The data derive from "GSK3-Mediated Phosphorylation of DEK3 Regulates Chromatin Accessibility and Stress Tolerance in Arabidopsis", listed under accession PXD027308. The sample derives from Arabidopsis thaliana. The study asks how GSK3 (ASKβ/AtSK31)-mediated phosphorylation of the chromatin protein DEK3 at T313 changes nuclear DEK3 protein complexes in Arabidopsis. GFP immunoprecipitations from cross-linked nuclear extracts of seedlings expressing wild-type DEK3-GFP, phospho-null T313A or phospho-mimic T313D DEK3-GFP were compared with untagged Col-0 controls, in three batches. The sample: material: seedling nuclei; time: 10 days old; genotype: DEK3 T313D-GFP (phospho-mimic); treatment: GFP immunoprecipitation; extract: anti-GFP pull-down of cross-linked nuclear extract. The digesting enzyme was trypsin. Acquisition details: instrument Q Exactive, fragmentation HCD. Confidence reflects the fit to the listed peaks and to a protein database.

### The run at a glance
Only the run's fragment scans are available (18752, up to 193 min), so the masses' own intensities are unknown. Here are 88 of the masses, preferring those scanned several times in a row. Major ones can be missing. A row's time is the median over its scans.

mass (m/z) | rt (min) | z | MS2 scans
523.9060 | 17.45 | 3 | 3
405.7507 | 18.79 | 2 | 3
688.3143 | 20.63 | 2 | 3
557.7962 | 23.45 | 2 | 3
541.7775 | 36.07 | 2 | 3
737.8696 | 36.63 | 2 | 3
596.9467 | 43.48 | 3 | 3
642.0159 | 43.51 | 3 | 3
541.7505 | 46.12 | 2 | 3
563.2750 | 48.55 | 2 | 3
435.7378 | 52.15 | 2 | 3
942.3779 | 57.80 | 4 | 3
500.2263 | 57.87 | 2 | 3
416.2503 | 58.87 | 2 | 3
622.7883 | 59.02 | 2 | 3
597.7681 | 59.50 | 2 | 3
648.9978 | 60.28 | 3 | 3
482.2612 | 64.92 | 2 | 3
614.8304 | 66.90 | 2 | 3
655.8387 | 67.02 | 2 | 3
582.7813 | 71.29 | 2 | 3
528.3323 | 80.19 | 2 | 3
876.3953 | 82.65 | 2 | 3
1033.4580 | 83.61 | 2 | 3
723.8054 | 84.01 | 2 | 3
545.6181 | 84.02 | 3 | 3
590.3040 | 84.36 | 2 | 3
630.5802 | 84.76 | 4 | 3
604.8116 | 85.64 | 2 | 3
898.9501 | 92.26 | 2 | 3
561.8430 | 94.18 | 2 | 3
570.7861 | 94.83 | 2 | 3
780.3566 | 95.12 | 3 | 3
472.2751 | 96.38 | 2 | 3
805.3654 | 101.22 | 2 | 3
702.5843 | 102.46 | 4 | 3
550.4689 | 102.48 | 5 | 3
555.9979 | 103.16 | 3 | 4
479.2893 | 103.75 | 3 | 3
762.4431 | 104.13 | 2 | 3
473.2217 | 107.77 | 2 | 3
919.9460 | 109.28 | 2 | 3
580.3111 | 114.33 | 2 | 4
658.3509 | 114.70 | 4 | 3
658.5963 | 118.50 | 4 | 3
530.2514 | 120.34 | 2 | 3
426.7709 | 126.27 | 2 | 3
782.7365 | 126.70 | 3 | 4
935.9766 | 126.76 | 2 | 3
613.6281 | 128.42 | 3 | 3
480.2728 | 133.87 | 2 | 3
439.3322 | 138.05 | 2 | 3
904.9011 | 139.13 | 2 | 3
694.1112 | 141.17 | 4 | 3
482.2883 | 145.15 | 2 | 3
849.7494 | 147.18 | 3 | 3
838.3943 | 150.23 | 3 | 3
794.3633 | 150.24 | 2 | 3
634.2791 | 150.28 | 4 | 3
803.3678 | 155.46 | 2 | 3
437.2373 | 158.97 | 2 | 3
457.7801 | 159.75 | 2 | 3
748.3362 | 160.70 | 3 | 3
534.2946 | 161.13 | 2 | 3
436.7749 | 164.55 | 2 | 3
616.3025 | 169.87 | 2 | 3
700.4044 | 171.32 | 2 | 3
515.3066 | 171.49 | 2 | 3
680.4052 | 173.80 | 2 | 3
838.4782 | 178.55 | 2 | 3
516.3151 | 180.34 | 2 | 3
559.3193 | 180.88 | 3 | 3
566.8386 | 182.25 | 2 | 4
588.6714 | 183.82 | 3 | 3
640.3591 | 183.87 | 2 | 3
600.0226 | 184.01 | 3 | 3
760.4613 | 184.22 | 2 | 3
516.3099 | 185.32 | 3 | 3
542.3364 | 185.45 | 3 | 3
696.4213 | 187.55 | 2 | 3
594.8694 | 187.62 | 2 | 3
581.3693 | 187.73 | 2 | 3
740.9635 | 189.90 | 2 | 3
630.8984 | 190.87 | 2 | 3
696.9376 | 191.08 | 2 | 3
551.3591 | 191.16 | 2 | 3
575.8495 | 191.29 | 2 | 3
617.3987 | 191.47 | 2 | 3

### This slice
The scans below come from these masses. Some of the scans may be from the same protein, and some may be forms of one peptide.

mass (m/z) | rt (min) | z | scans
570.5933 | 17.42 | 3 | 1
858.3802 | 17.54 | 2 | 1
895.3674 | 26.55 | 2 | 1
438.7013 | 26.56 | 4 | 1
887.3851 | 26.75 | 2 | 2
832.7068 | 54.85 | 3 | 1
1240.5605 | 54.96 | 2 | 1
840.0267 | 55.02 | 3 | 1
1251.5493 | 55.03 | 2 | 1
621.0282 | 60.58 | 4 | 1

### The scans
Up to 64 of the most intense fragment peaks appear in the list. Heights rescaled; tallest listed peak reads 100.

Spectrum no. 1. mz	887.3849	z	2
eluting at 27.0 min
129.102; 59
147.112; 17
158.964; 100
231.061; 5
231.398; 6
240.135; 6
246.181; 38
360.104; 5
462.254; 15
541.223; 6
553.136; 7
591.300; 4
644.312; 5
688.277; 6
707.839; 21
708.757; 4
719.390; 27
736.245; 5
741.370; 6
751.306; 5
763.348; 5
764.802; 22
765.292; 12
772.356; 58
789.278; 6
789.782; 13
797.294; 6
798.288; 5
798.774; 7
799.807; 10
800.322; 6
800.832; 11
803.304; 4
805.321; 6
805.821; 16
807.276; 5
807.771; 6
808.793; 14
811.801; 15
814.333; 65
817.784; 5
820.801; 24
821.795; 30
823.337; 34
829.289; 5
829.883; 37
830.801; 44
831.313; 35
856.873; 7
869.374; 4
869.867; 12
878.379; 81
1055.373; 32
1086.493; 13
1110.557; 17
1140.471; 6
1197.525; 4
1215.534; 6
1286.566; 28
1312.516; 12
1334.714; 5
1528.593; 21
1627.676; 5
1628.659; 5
Best match: DDEKAETEDKESEVK with a sodium ion in place of a proton (+21.982 Da) (unlocalised) (0.90)
Annotated peaks: 147.112 is y1, 246.181 is y2, 462.254 is y4, 591.300 is y5, 719.390 is y6, 1086.493 is y9, 1215.534 is y10, 1286.566 is y11, 707.839 is y12^2, 772.356 is y13^2, 829.883 is y14^2, 231.061 is b2, 360.104 is b3, 688.277 is b6, 1055.373 is b9, 1312.516 is b11, 1528.593 is b13, 764.802 is b13^2, 1627.676 is b14, 814.333 is b14^2, 129.102 is y1-H2O, 1197.525 is y10-H2O, 763.348 is y13-H2O^2, 541.223 is b5-H2O, 805.321 is b14-H2O^2, 805.821 is b14-NH3^2, 878.379 is precursor-H2O^2

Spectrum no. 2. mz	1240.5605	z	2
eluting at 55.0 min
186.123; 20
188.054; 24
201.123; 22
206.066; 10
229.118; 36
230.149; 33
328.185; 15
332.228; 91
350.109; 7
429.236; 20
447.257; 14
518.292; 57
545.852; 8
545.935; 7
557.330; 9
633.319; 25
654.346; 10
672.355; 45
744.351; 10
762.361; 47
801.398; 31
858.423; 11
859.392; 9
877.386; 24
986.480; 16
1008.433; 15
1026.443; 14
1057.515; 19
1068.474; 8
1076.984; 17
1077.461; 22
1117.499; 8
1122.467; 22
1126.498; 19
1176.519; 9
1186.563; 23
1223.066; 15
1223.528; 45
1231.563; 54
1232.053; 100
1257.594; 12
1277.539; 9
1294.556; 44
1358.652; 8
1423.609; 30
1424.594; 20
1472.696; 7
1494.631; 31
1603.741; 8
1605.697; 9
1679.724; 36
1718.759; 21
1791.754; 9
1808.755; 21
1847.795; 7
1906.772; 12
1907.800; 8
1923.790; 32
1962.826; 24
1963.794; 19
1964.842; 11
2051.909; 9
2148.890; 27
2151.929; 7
Best match: VEVTKDEGQAEATNMDEDADGKK (0.99)
Annotated peaks: 332.228 is y3, 447.257 is y4, 518.292 is y5, 633.319 is y6, 762.361 is y7, 877.386 is y8, 1008.433 is y9, 1122.467 is y10, 1223.528 is y11, 1294.556 is y12, 1423.609 is y13, 1494.631 is y14, 1679.724 is y16, 1808.755 is y17, 1923.790 is y18, 2051.909 is y19, 1026.443 is y19^2, 1076.984 is y20^2, 1126.498 is y21^2, 229.118 is b2, 328.185 is b3, 429.236 is b4, 557.330 is b5, 672.355 is b6, 801.398 is b7, 858.423 is b8, 986.480 is b9, 1057.515 is b10, 1186.563 is b11, 1257.594 is b12, 1358.652 is b13, 1472.696 is b14, 1603.741 is b15, 1718.759 is b16, 1847.795 is b17, 1962.826 is b18, 2148.890 is b20, 744.351 is y7-H2O, 859.392 is y8-H2O, 1277.539 is y12-NH3, 1605.697 is y15-NH3, 1791.754 is y17-NH3, 1906.772 is y18-NH3, 1068.474 is y20-NH3^2, 1117.499 is y21-H2O^2, 654.346 is b6-H2O, 201.123 is a2, 1231.563 is precursor-H2O^2, 1232.053 is precursor-NH3^2, 186.123 is internal GK, 230.149 is internal TK

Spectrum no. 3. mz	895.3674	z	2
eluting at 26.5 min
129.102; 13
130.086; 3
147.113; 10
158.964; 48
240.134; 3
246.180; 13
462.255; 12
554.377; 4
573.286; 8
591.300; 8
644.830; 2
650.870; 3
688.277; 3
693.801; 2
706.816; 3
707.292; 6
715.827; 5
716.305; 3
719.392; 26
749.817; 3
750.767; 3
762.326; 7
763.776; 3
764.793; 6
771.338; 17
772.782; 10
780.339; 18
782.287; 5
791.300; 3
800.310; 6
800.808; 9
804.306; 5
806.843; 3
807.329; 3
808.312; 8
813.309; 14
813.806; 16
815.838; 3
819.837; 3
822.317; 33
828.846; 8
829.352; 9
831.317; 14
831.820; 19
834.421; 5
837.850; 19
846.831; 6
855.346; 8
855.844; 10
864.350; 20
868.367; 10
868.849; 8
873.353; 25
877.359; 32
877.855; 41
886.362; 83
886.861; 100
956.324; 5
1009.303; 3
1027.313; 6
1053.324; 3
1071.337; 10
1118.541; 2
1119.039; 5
Relative to scan 1, the neutral mass is about 15.96 Da heavier. Recurring here: scan 1's b6, y1, y2, y4, y5 and y6. Shifted by that mass, divided by the ion's charge: that scan's b9 to 1071.337, b13^2 to 772.782, b14^2 to 822.317, y12^2 to 715.827, y13^2 to 780.339.
Best match: DDEKAETEDKESEVK with a calcium ion in place of two protons (+37.947 Da) (unlocalised) (0.90)
Annotated peaks: 147.113 is y1, 246.180 is y2, 462.255 is y4, 591.300 is y5, 719.392 is y6, 834.421 is y7, 715.827 is y12^2, 780.339 is y13^2, 837.850 is y14^2, 688.277 is b6, 956.324 is b8, 1071.337 is b9, 772.782 is b13^2, 822.317 is b14^2, 129.102 is y1-H2O, 130.086 is y1-NH3, 573.286 is y5-H2O, 706.816 is y12-H2O^2, 771.338 is y13-H2O^2, 828.846 is y14-H2O^2, 829.352 is y14-NH3^2, 1053.324 is b9-H2O, 763.776 is b13-H2O^2, 813.309 is b14-H2O^2, 813.806 is b14-NH3^2, 886.362 is precursor-H2O^2, 886.861 is precursor-NH3^2

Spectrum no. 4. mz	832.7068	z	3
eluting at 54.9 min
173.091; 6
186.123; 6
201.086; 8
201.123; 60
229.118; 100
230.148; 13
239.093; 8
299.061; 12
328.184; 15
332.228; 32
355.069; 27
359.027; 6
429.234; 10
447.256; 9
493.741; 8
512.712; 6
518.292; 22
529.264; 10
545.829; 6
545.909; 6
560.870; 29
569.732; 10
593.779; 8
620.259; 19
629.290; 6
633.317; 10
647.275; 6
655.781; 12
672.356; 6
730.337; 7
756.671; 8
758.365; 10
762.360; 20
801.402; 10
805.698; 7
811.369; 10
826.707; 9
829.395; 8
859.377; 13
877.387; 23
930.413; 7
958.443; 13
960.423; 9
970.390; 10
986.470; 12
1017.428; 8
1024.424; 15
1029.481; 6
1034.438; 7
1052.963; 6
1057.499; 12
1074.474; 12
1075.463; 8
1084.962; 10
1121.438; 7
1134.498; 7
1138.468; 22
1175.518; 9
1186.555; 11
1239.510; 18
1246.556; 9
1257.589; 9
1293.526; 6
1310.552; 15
Relative to scan 2, the neutral mass is about 15.99 Da heavier. Recurring here: that scan's b11, b12, y3, y4, y5, y6, y7 and y8. Moved by the same mass, divided by the ion's charge: that scan's y9 to 1024.424, y10 to 1138.468, y11 to 1239.510, y12 to 1310.552, y19^2 to 1034.438.
Best match: VEVTKDEGQAEATNM[Oxidation]DEDADGKK (0.99)
Annotated peaks: 332.228 is y3, 447.256 is y4, 518.292 is y5, 633.317 is y6, 762.360 is y7, 877.387 is y8, 1024.424 is y9, 512.712 is y9^2, 1138.468 is y10, 569.732 is y10^2, 1239.510 is y11, 620.259 is y11^2, 1310.552 is y12, 655.781 is y12^2, 970.390 is y18^2, 1034.438 is y19^2, 1084.962 is y20^2, 1134.498 is y21^2, 756.671 is y21^3, 229.118 is b2, 328.184 is b3, 429.234 is b4, 672.356 is b6, 801.402 is b7, 986.470 is b9, 493.741 is b9^2, 1057.499 is b10, 529.264 is b10^2, 1186.555 is b11, 593.779 is b11^2, 1257.589 is b12, 629.290 is b12^2, 859.377 is y8-H2O, 960.423 is y9-CH4SO, 1121.438 is y10-NH3, 1175.518 is y11-CH4SO, 1246.556 is y12-CH4SO, 1293.526 is y12-NH3, 1052.963 is y20-CH4SO^2, 201.123 is a2, 811.369 is precursor-CH4SO^3, 826.707 is precursor-H2O^3, 173.091 is internal AT, 186.123 is internal GK, 201.086 is internal AE, 230.148 is internal TK

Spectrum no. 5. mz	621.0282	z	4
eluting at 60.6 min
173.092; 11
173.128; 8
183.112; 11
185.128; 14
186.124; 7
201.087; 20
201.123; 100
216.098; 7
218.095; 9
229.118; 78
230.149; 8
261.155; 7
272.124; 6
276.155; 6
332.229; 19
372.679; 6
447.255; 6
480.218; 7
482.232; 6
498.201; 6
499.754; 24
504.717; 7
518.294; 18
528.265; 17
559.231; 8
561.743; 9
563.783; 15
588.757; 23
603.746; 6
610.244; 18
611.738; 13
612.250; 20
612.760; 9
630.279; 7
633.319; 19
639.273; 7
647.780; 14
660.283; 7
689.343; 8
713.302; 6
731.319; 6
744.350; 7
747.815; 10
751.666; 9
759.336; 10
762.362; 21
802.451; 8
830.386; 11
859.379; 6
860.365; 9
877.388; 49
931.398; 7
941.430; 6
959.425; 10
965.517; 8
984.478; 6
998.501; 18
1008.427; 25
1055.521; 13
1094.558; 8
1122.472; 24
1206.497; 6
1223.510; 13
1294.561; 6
Against scan 2, this peptide measures about 0.98 Da heavier. Recurring here: scan 2's y5, y6, y7, y8, y9, y10, y11 and y12.
Best match: VEVTKDEGQ[Deamidated]AEATNMDEDADGKK (0.85)
Annotated peaks: 332.229 is y3, 447.255 is y4, 518.294 is y5, 633.319 is y6, 762.362 is y7, 877.388 is y8, 1008.427 is y9, 504.717 is y9^2, 1122.472 is y10, 561.743 is y10^2, 1223.510 is y11, 1294.561 is y12, 647.780 is y12^2, 747.815 is y14^2, 751.666 is y21^3, 229.118 is b2, 860.365 is b16^2, 744.350 is y7-H2O, 372.679 is y7-H2O^2, 859.379 is y8-H2O, 1206.497 is y11-NH3, 603.746 is y11-NH3^2, 639.273 is y12-NH3^2, 201.123 is a2, 173.092 is internal AT, 186.124 is internal GK, 201.087 is internal Q[Deamidated]A, 216.098 is internal TN, 230.149 is internal TK, 272.124 is internal AEA

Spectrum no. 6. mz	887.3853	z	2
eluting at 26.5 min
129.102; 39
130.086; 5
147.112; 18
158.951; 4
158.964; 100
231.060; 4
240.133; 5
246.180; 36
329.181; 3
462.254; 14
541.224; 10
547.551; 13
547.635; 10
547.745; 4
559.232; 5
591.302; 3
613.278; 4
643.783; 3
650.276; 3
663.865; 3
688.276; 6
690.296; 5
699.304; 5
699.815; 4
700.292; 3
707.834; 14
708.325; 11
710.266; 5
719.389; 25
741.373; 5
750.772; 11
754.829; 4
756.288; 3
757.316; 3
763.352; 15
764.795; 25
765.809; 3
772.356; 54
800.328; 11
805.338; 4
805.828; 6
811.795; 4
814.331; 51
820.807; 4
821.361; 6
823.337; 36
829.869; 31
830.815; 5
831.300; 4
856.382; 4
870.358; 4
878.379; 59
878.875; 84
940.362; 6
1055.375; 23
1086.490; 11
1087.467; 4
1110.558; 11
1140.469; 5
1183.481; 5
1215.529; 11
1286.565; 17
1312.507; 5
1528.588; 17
Same precursor as scan 1. Recurring here: scan 1's y5, y6, y9, y10, y11, y12^2, y13^2 and y14^2.
Best match: DDEKAETEDKESEVK plus a sodium ion in place of a proton (+21.982 Da), site not determined (0.90)
Annotated peaks: 147.112 is y1, 246.180 is y2, 462.254 is y4, 591.302 is y5, 719.389 is y6, 1086.490 is y9, 1215.529 is y10, 1286.565 is y11, 643.783 is y11^2, 707.834 is y12^2, 772.356 is y13^2, 829.869 is y14^2, 231.060 is b2, 559.232 is b5, 688.276 is b6, 1055.375 is b9, 1312.507 is b11, 1528.588 is b13, 764.795 is b13^2, 814.331 is b14^2, 129.102 is y1-H2O, 130.086 is y1-NH3, 763.352 is y13-H2O^2, 821.361 is y14-NH3^2, 541.224 is b5-H2O, 756.288 is b13-NH3^2, 878.379 is precursor-H2O^2, 878.875 is precursor-NH3^2, 329.181 is internal EKA

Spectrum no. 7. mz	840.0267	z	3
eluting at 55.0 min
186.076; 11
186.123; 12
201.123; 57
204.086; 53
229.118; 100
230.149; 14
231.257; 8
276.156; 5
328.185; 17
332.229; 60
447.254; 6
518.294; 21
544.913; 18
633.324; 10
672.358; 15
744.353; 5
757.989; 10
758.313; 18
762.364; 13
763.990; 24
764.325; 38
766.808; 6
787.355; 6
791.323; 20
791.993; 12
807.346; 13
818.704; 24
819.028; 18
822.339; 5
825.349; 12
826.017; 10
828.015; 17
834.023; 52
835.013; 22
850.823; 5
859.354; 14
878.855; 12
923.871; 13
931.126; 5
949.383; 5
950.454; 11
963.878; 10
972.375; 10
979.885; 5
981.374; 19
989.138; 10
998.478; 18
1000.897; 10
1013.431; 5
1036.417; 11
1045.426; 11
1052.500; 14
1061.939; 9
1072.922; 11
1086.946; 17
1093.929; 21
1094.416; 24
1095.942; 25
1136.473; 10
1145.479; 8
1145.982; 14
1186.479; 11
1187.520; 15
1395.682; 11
Relative to scan 2, this peptide measures about 37.95 Da heavier. Shared peaks include scan 2's b2, b3, b6, y3, y4, y5, y6 and y7. Shifted by that mass, divided by the ion's charge: that scan's y19^2 to 1045.426, y20^2 to 1095.942, y21^2 to 1145.479.
Best match: VEVTKDEGQAEATNMDEDADGKK + a potassium ion in place of a proton (+37.956 Da) (site open) (0.90)
Annotated peaks: 332.229 is y3, 447.254 is y4, 518.294 is y5, 633.324 is y6, 762.364 is y7, 766.808 is y14^2, 859.354 is y16^2, 923.871 is y17^2, 981.374 is y18^2, 1045.426 is y19^2, 1095.942 is y20^2, 1145.479 is y21^2, 763.990 is y21^3, 229.118 is b2, 328.185 is b3, 672.358 is b6, 878.855 is b16^2, 1000.897 is b18^2, 1036.417 is b19^2, 1093.929 is b20^2, 1186.479 is b22^2, 744.353 is y7-H2O, 850.823 is y16-NH3^2, 972.375 is y18-H2O^2, 1086.946 is y20-H2O^2, 1136.473 is y21-H2O^2, 201.123 is a2, 834.023 is precursor-H2O^3, 186.123 is internal GK, 230.149 is internal TK, 764.325 is y21^3 M+1, 1145.982 is y21^2 M+1

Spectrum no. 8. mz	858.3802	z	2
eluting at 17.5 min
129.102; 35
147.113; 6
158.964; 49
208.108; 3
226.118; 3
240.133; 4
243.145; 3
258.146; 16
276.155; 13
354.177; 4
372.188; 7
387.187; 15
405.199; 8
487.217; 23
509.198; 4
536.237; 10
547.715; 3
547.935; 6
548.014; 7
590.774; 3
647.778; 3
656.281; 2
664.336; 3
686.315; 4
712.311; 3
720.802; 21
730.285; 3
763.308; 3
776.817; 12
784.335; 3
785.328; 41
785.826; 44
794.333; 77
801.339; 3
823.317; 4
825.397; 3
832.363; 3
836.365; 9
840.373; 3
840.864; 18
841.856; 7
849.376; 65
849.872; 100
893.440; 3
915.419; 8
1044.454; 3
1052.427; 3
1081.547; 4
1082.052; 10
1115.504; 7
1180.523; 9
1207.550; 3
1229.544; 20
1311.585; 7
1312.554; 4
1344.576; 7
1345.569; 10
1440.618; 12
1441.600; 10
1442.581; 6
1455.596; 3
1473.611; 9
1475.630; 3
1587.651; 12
Best match: KNEDNAETQKMEEK with a sodium ion in place of a proton (+21.982 Da); the site is not settled (0.90)
Annotated peaks: 147.113 is y1, 276.155 is y2, 405.199 is y3, 536.237 is y4, 664.336 is y5, 893.440 is y7, 1044.454 is y8, 1115.504 is y9, 1229.544 is y10, 1344.576 is y11, 1473.611 is y12, 1587.651 is y13, 794.333 is y13^2, 243.145 is b2, 372.188 is b3, 487.217 is b4, 823.317 is b7, 1052.427 is b9, 1180.523 is b10, 590.774 is b10^2, 656.281 is b11^2, 1440.618 is b12, 720.802 is b12^2, 785.328 is b13^2, 129.102 is y1-H2O, 258.146 is y2-H2O, 387.187 is y3-H2O, 1455.596 is y12-H2O, 785.826 is y13-NH3^2, 226.118 is b2-NH3, 354.177 is b3-H2O, 647.778 is b11-NH3^2, 776.817 is b13-NH3^2, 849.376 is precursor-H2O^2, 849.872 is precursor-NH3^2, 1345.569 is y11 M+1

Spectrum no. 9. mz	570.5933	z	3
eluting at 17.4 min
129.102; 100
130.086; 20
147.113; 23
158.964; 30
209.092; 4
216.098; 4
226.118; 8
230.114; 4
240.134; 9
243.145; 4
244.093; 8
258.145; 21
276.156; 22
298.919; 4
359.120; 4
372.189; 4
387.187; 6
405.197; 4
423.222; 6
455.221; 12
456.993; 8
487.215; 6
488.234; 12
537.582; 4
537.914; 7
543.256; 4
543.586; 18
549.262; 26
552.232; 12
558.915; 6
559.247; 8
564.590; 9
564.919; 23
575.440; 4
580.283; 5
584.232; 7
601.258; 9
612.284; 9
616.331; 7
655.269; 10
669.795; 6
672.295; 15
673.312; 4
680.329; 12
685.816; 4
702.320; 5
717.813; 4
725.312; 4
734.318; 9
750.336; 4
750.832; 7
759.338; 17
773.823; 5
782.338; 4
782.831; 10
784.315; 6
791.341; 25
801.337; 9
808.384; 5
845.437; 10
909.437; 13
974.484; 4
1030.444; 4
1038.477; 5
Against scan 8, the neutral mass is about 5.99 Da lighter. Recurring here: that scan's b2, b3, b4, y1, y2 and y3. Moved by the same mass, divided by the ion's charge: that scan's b12^2 to 717.813, b13^2 to 782.338, y8 to 1038.477, y13^2 to 791.341.
Best match: KNEDNAETQKM[Oxidation]EEK (0.99)
Annotated peaks: 147.113 is y1, 276.156 is y2, 405.197 is y3, 552.232 is y4, 680.329 is y5, 808.384 is y6, 909.437 is y7, 455.221 is y7^2, 1038.477 is y8, 612.284 is y10^2, 669.795 is y11^2, 734.318 is y12^2, 791.341 is y13^2, 243.145 is b2, 372.189 is b3, 487.215 is b4, 601.258 is b5, 672.295 is b6, 801.337 is b7, 1030.444 is b9, 717.813 is b12^2, 782.338 is b13^2, 129.102 is y1-H2O, 130.086 is y1-NH3, 258.145 is y2-H2O, 387.187 is y3-H2O, 488.234 is y4-CH4SO, 616.331 is y5-CH4SO, 845.437 is y7-CH4SO, 423.222 is y7-CH4SO^2, 974.484 is y8-CH4SO, 580.283 is y10-CH4SO^2, 702.320 is y12-CH4SO^2, 725.312 is y12-H2O^2, 759.338 is y13-CH4SO^2, 782.831 is y13-NH3^2, 226.118 is b2-NH3, 584.232 is b5-NH3, 655.269 is b6-NH3, 784.315 is b7-NH3, 773.823 is b13-NH3^2, 549.262 is precursor-CH4SO^3, 564.590 is precursor-H2O^3, 564.919 is precursor-NH3^3, 216.098 is internal NE-CO, 230.114 is internal TQ, 244.093 is internal NE, 359.120 is internal NED

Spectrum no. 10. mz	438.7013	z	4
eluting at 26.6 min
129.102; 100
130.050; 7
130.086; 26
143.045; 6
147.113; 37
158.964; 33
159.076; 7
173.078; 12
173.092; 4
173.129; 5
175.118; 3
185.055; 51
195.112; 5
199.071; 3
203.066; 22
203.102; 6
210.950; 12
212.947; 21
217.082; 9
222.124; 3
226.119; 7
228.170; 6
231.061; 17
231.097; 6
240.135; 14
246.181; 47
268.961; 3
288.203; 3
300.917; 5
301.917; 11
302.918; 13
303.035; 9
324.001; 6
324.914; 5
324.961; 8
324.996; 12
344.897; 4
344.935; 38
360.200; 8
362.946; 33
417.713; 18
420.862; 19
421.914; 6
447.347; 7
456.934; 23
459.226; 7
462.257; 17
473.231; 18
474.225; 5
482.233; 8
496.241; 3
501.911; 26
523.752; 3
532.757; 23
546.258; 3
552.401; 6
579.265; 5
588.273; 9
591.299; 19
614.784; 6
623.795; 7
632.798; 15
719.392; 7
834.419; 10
Against scan 1, this peptide measures about 21.98 Da lighter. Shared peaks include scan 1's b2, y1, y2, y4, y5 and y6.
Best match: DDEKAETEDKESEVK (0.99)
Annotated peaks: 147.113 is y1, 246.181 is y2, 462.257 is y4, 591.299 is y5, 719.392 is y6, 360.200 is y6^2, 834.419 is y7, 417.713 is y7^2, 482.233 is y8^2, 532.757 is y9^2, 632.798 is y11^2, 546.258 is y14^3, 231.061 is b2, 129.102 is y1-H2O, 130.086 is y1-NH3, 228.170 is y2-H2O, 473.231 is y8-H2O^2, 523.752 is y9-H2O^2, 588.273 is y10-H2O^2, 623.795 is y11-H2O^2, 203.066 is a2

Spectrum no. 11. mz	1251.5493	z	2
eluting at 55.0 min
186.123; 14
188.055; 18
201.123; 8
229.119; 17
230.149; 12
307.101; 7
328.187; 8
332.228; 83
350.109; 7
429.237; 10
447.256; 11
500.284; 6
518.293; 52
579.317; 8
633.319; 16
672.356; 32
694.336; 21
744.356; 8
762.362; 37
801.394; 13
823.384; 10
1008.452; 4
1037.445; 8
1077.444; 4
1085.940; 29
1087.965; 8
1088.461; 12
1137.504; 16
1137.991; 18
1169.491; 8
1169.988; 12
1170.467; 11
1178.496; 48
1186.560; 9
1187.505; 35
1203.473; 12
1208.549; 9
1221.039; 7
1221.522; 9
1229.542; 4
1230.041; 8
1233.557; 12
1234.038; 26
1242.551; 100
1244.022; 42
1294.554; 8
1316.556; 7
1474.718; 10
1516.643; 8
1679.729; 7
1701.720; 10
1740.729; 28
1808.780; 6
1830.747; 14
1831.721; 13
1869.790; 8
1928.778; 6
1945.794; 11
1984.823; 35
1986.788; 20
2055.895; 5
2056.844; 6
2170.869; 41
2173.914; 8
Against scan 2, the neutral mass is about 21.98 Da heavier. The peaks in common include that scan's b6, b7, y3, y4, y5, y6, y7 and y12. Moved by the same mass: scan 2's b11 to 1208.549, b16 to 1740.729, b17 to 1869.790, b18 to 1984.823, b20 to 2170.869.
Best match: VEVTKDEGQAEATNMDEDADGKK + a sodium ion in place of a proton (+21.982 Da) (site open) (0.90)
Annotated peaks: 332.228 is y3, 447.256 is y4, 518.293 is y5, 633.319 is y6, 762.362 is y7, 1294.554 is y12, 1516.643 is y14, 1701.720 is y16, 1830.747 is y17, 1945.794 is y18, 1037.445 is y19^2, 1087.965 is y20^2, 1137.504 is y21^2, 229.119 is b2, 328.187 is b3, 429.237 is b4, 672.356 is b6, 801.394 is b7, 1208.549 is b11, 1740.729 is b16, 1869.790 is b17, 1984.823 is b18, 2170.869 is b20, 1085.940 is b20^2, 1178.496 is b22^2, 500.284 is y5-H2O, 744.356 is y7-H2O, 1928.778 is y18-NH3, 2056.844 is y19-NH3, 1077.444 is b20-NH3^2, 1169.491 is b22-H2O^2, 1169.988 is b22-NH3^2, 201.123 is a2, 1242.551 is precursor-H2O^2, 186.123 is internal GK, 230.149 is internal TK, 1088.461 is y20^2 M+1

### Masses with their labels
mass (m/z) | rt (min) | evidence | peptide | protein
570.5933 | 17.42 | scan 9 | KNEDNAETQKM[Oxidation]EEK | DEK3
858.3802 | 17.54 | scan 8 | KNEDNAETQKMEEK, carrying a sodium ion in place of a proton (+21.982 Da) at an undetermined site | DEK3
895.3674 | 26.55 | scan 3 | DDEKAETEDKESEVK plus a calcium ion in place of two protons (+37.947 Da), site not determined | DEK3
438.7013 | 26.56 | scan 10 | DDEKAETEDKESEVK | DEK3
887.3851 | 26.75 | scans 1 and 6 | DDEKAETEDKESEVK plus a sodium ion in place of a proton (+21.982 Da), site not determined | DEK3
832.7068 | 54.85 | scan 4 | VEVTKDEGQAEATNM[Oxidation]DEDADGKK | DEK3
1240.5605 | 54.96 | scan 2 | VEVTKDEGQAEATNMDEDADGKK | DEK3
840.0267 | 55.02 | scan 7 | VEVTKDEGQAEATNMDEDADGKK and a potassium ion in place of a proton (+37.956 Da), position not fixed by the fragments | DEK3
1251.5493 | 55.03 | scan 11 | VEVTKDEGQAEATNMDEDADGKK plus a sodium ion in place of a proton (+21.982 Da), site not determined | DEK3
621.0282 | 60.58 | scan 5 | VEVTKDEGQ[Deamidated]AEATNMDEDADGKK | DEK3

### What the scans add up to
- Scans 1, 2, 3, 4, 5, 6, 7, 8, 9, 10 and 11: 3 peptides of DEK domain-containing chromatin-associated protein 3 (DEK3, Q9SUA1). These scans cover residues 61-112 of its 763 residues.